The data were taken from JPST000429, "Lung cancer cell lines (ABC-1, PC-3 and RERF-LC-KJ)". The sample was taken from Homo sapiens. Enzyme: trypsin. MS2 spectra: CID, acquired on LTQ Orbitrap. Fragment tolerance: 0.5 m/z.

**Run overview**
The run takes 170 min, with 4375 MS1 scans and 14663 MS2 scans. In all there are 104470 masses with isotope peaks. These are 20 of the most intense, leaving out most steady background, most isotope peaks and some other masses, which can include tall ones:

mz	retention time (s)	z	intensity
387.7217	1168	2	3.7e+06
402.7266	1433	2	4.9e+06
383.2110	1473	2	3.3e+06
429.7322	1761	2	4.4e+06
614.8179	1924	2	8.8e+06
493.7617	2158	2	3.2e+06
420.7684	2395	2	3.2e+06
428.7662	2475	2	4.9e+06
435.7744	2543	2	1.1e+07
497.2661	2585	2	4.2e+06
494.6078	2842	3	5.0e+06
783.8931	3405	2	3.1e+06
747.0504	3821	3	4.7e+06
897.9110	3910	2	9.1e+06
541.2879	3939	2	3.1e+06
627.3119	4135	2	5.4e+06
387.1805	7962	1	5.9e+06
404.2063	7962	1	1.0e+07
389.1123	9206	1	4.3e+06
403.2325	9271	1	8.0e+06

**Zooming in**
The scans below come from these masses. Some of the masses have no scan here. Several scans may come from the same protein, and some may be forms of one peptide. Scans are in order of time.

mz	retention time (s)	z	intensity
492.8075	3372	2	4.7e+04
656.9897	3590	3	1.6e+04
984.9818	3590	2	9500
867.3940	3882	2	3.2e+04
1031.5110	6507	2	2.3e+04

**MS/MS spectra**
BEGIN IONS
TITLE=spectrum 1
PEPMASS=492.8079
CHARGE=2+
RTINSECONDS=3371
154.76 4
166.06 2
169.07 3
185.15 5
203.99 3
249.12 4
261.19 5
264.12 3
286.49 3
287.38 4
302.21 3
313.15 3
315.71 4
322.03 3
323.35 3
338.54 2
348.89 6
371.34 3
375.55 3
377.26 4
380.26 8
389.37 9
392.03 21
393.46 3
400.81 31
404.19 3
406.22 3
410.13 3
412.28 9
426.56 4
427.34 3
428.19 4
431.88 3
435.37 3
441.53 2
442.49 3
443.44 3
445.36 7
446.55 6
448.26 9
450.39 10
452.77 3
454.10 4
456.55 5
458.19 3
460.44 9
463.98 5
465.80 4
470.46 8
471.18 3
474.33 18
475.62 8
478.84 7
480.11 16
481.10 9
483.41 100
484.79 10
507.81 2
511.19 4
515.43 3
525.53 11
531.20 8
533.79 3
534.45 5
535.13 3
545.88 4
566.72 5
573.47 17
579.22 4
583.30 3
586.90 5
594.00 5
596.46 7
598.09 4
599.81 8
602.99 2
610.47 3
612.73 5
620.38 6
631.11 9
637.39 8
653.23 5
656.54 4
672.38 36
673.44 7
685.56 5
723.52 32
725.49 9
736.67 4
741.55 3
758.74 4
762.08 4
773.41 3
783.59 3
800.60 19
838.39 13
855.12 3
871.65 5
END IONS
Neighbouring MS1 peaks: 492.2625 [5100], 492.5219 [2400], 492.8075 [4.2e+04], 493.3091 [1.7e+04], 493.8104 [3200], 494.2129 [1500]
Fragment assignments: 573.47 (y5); 672.38 (y6 +V); 800.60 (y7 +K); 400.81 (y7(2+)); 185.15 (b2 +IA); 313.15 (b3 +K); 412.28 (b4 +V); 741.55 (b7 +ETV); 838.39 (b8 +P); 723.52 (b7-H2O); 483.41 (precursor-H2O(2+)); 673.44 (y6 13C)
Sequence: IAKVETVPK (confident, 98%)

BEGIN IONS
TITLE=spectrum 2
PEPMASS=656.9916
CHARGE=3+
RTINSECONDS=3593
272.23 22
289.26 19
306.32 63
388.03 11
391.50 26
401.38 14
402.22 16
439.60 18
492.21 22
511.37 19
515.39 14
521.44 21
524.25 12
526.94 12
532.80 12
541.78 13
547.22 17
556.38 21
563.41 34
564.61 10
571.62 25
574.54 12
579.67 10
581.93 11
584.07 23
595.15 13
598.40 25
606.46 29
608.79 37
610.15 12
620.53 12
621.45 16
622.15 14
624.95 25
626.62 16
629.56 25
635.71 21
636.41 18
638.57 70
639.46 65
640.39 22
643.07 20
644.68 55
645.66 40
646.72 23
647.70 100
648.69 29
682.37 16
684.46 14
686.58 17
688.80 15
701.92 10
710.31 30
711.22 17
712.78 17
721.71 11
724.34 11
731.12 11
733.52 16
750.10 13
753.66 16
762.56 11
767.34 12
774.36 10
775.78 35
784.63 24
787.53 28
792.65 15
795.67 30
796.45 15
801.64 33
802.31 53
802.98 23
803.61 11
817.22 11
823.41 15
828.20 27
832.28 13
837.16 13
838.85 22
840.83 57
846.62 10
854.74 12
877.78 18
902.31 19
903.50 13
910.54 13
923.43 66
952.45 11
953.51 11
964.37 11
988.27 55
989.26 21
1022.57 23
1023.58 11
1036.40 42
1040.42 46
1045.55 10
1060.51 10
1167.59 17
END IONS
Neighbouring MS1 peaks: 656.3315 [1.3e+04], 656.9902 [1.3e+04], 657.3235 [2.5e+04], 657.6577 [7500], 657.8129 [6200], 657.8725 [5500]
Fragment assignments: 289.26 (y2 +NR); 606.46 (y5 +GFI); 753.66 (y6 +M[Oxidation]); 840.83 (y7 +S); 784.63 (b13(2+)); 775.78 (b13-H2O(2+))
Sequence: FQQQLEQLNSM[Oxidation]GFINR (fairly confident, 90%)

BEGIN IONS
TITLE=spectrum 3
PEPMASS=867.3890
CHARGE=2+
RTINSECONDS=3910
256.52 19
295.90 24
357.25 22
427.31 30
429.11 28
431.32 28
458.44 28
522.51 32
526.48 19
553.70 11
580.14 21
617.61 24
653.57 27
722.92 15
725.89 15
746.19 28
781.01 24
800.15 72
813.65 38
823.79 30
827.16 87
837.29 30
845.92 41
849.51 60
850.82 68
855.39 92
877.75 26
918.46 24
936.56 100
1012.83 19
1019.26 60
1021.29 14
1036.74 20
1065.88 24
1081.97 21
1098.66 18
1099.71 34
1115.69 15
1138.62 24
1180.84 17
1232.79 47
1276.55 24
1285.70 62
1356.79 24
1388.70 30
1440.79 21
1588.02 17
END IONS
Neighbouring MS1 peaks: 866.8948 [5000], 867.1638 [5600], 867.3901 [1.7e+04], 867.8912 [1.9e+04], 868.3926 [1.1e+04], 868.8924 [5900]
Fragment assignments: 357.25 (y3 +PLK); 458.44 (y4 +T); 849.51 (y7 +DM[Oxidation]E); 936.56 (y8 +S); 1099.71 (y9 +Y); 1285.70 (y10 +W); 1356.79 (y11 +A); 1276.55 (b10); 918.46 (y8-H2O); 1440.79 (y12-NH3); 431.32 (b4-H2O)
Sequence: EFTAWYSDM[Oxidation]ETPLK (confident, 99%)

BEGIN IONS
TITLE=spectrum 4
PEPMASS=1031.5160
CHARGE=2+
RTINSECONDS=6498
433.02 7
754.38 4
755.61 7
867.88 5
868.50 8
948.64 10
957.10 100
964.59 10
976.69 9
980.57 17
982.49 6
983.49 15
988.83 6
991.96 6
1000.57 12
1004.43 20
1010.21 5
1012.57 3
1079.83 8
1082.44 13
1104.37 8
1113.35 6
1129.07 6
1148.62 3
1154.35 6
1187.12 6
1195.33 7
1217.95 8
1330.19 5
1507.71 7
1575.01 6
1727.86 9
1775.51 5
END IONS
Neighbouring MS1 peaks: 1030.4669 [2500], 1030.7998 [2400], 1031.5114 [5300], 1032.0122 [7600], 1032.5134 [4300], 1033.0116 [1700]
Fragment assignments: 868.50 (y7); 983.49 (y8 +D); 1082.44 (y9 +V); 1507.71 (y13); 754.38 (b8); 980.57 (b10 +LL); 1079.83 (b11 +V); 1727.86 (b16)
Sequence: ASEPGLAQLLVDQIYENAM (fairly confident, 90%)

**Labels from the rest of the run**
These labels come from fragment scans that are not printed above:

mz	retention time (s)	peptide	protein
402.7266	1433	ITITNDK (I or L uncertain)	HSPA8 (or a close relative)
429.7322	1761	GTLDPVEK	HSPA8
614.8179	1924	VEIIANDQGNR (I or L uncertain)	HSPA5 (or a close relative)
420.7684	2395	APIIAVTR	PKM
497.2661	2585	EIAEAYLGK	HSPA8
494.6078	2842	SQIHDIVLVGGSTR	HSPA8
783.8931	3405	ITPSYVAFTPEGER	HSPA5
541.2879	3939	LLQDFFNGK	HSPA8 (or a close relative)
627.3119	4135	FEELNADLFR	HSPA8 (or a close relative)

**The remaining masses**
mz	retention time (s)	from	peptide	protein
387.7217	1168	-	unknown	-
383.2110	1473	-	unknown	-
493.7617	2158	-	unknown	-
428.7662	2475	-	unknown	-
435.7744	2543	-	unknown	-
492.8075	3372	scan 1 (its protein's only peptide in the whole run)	IAKVETVPK	POLE (rests on one peptide)
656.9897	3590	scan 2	FQQQLEQLNSM[Oxidation]GFINR	UBQLN4
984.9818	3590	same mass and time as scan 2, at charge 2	FQQQLEQLNSM[Oxidation]GFINR	UBQLN4
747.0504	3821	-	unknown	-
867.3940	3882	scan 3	EFTAWYSDM[Oxidation]ETPLK	TRIM16 (or a close relative)
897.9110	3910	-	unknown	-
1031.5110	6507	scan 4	ASEPGLAQLLVDQIYENAM	TRAP1
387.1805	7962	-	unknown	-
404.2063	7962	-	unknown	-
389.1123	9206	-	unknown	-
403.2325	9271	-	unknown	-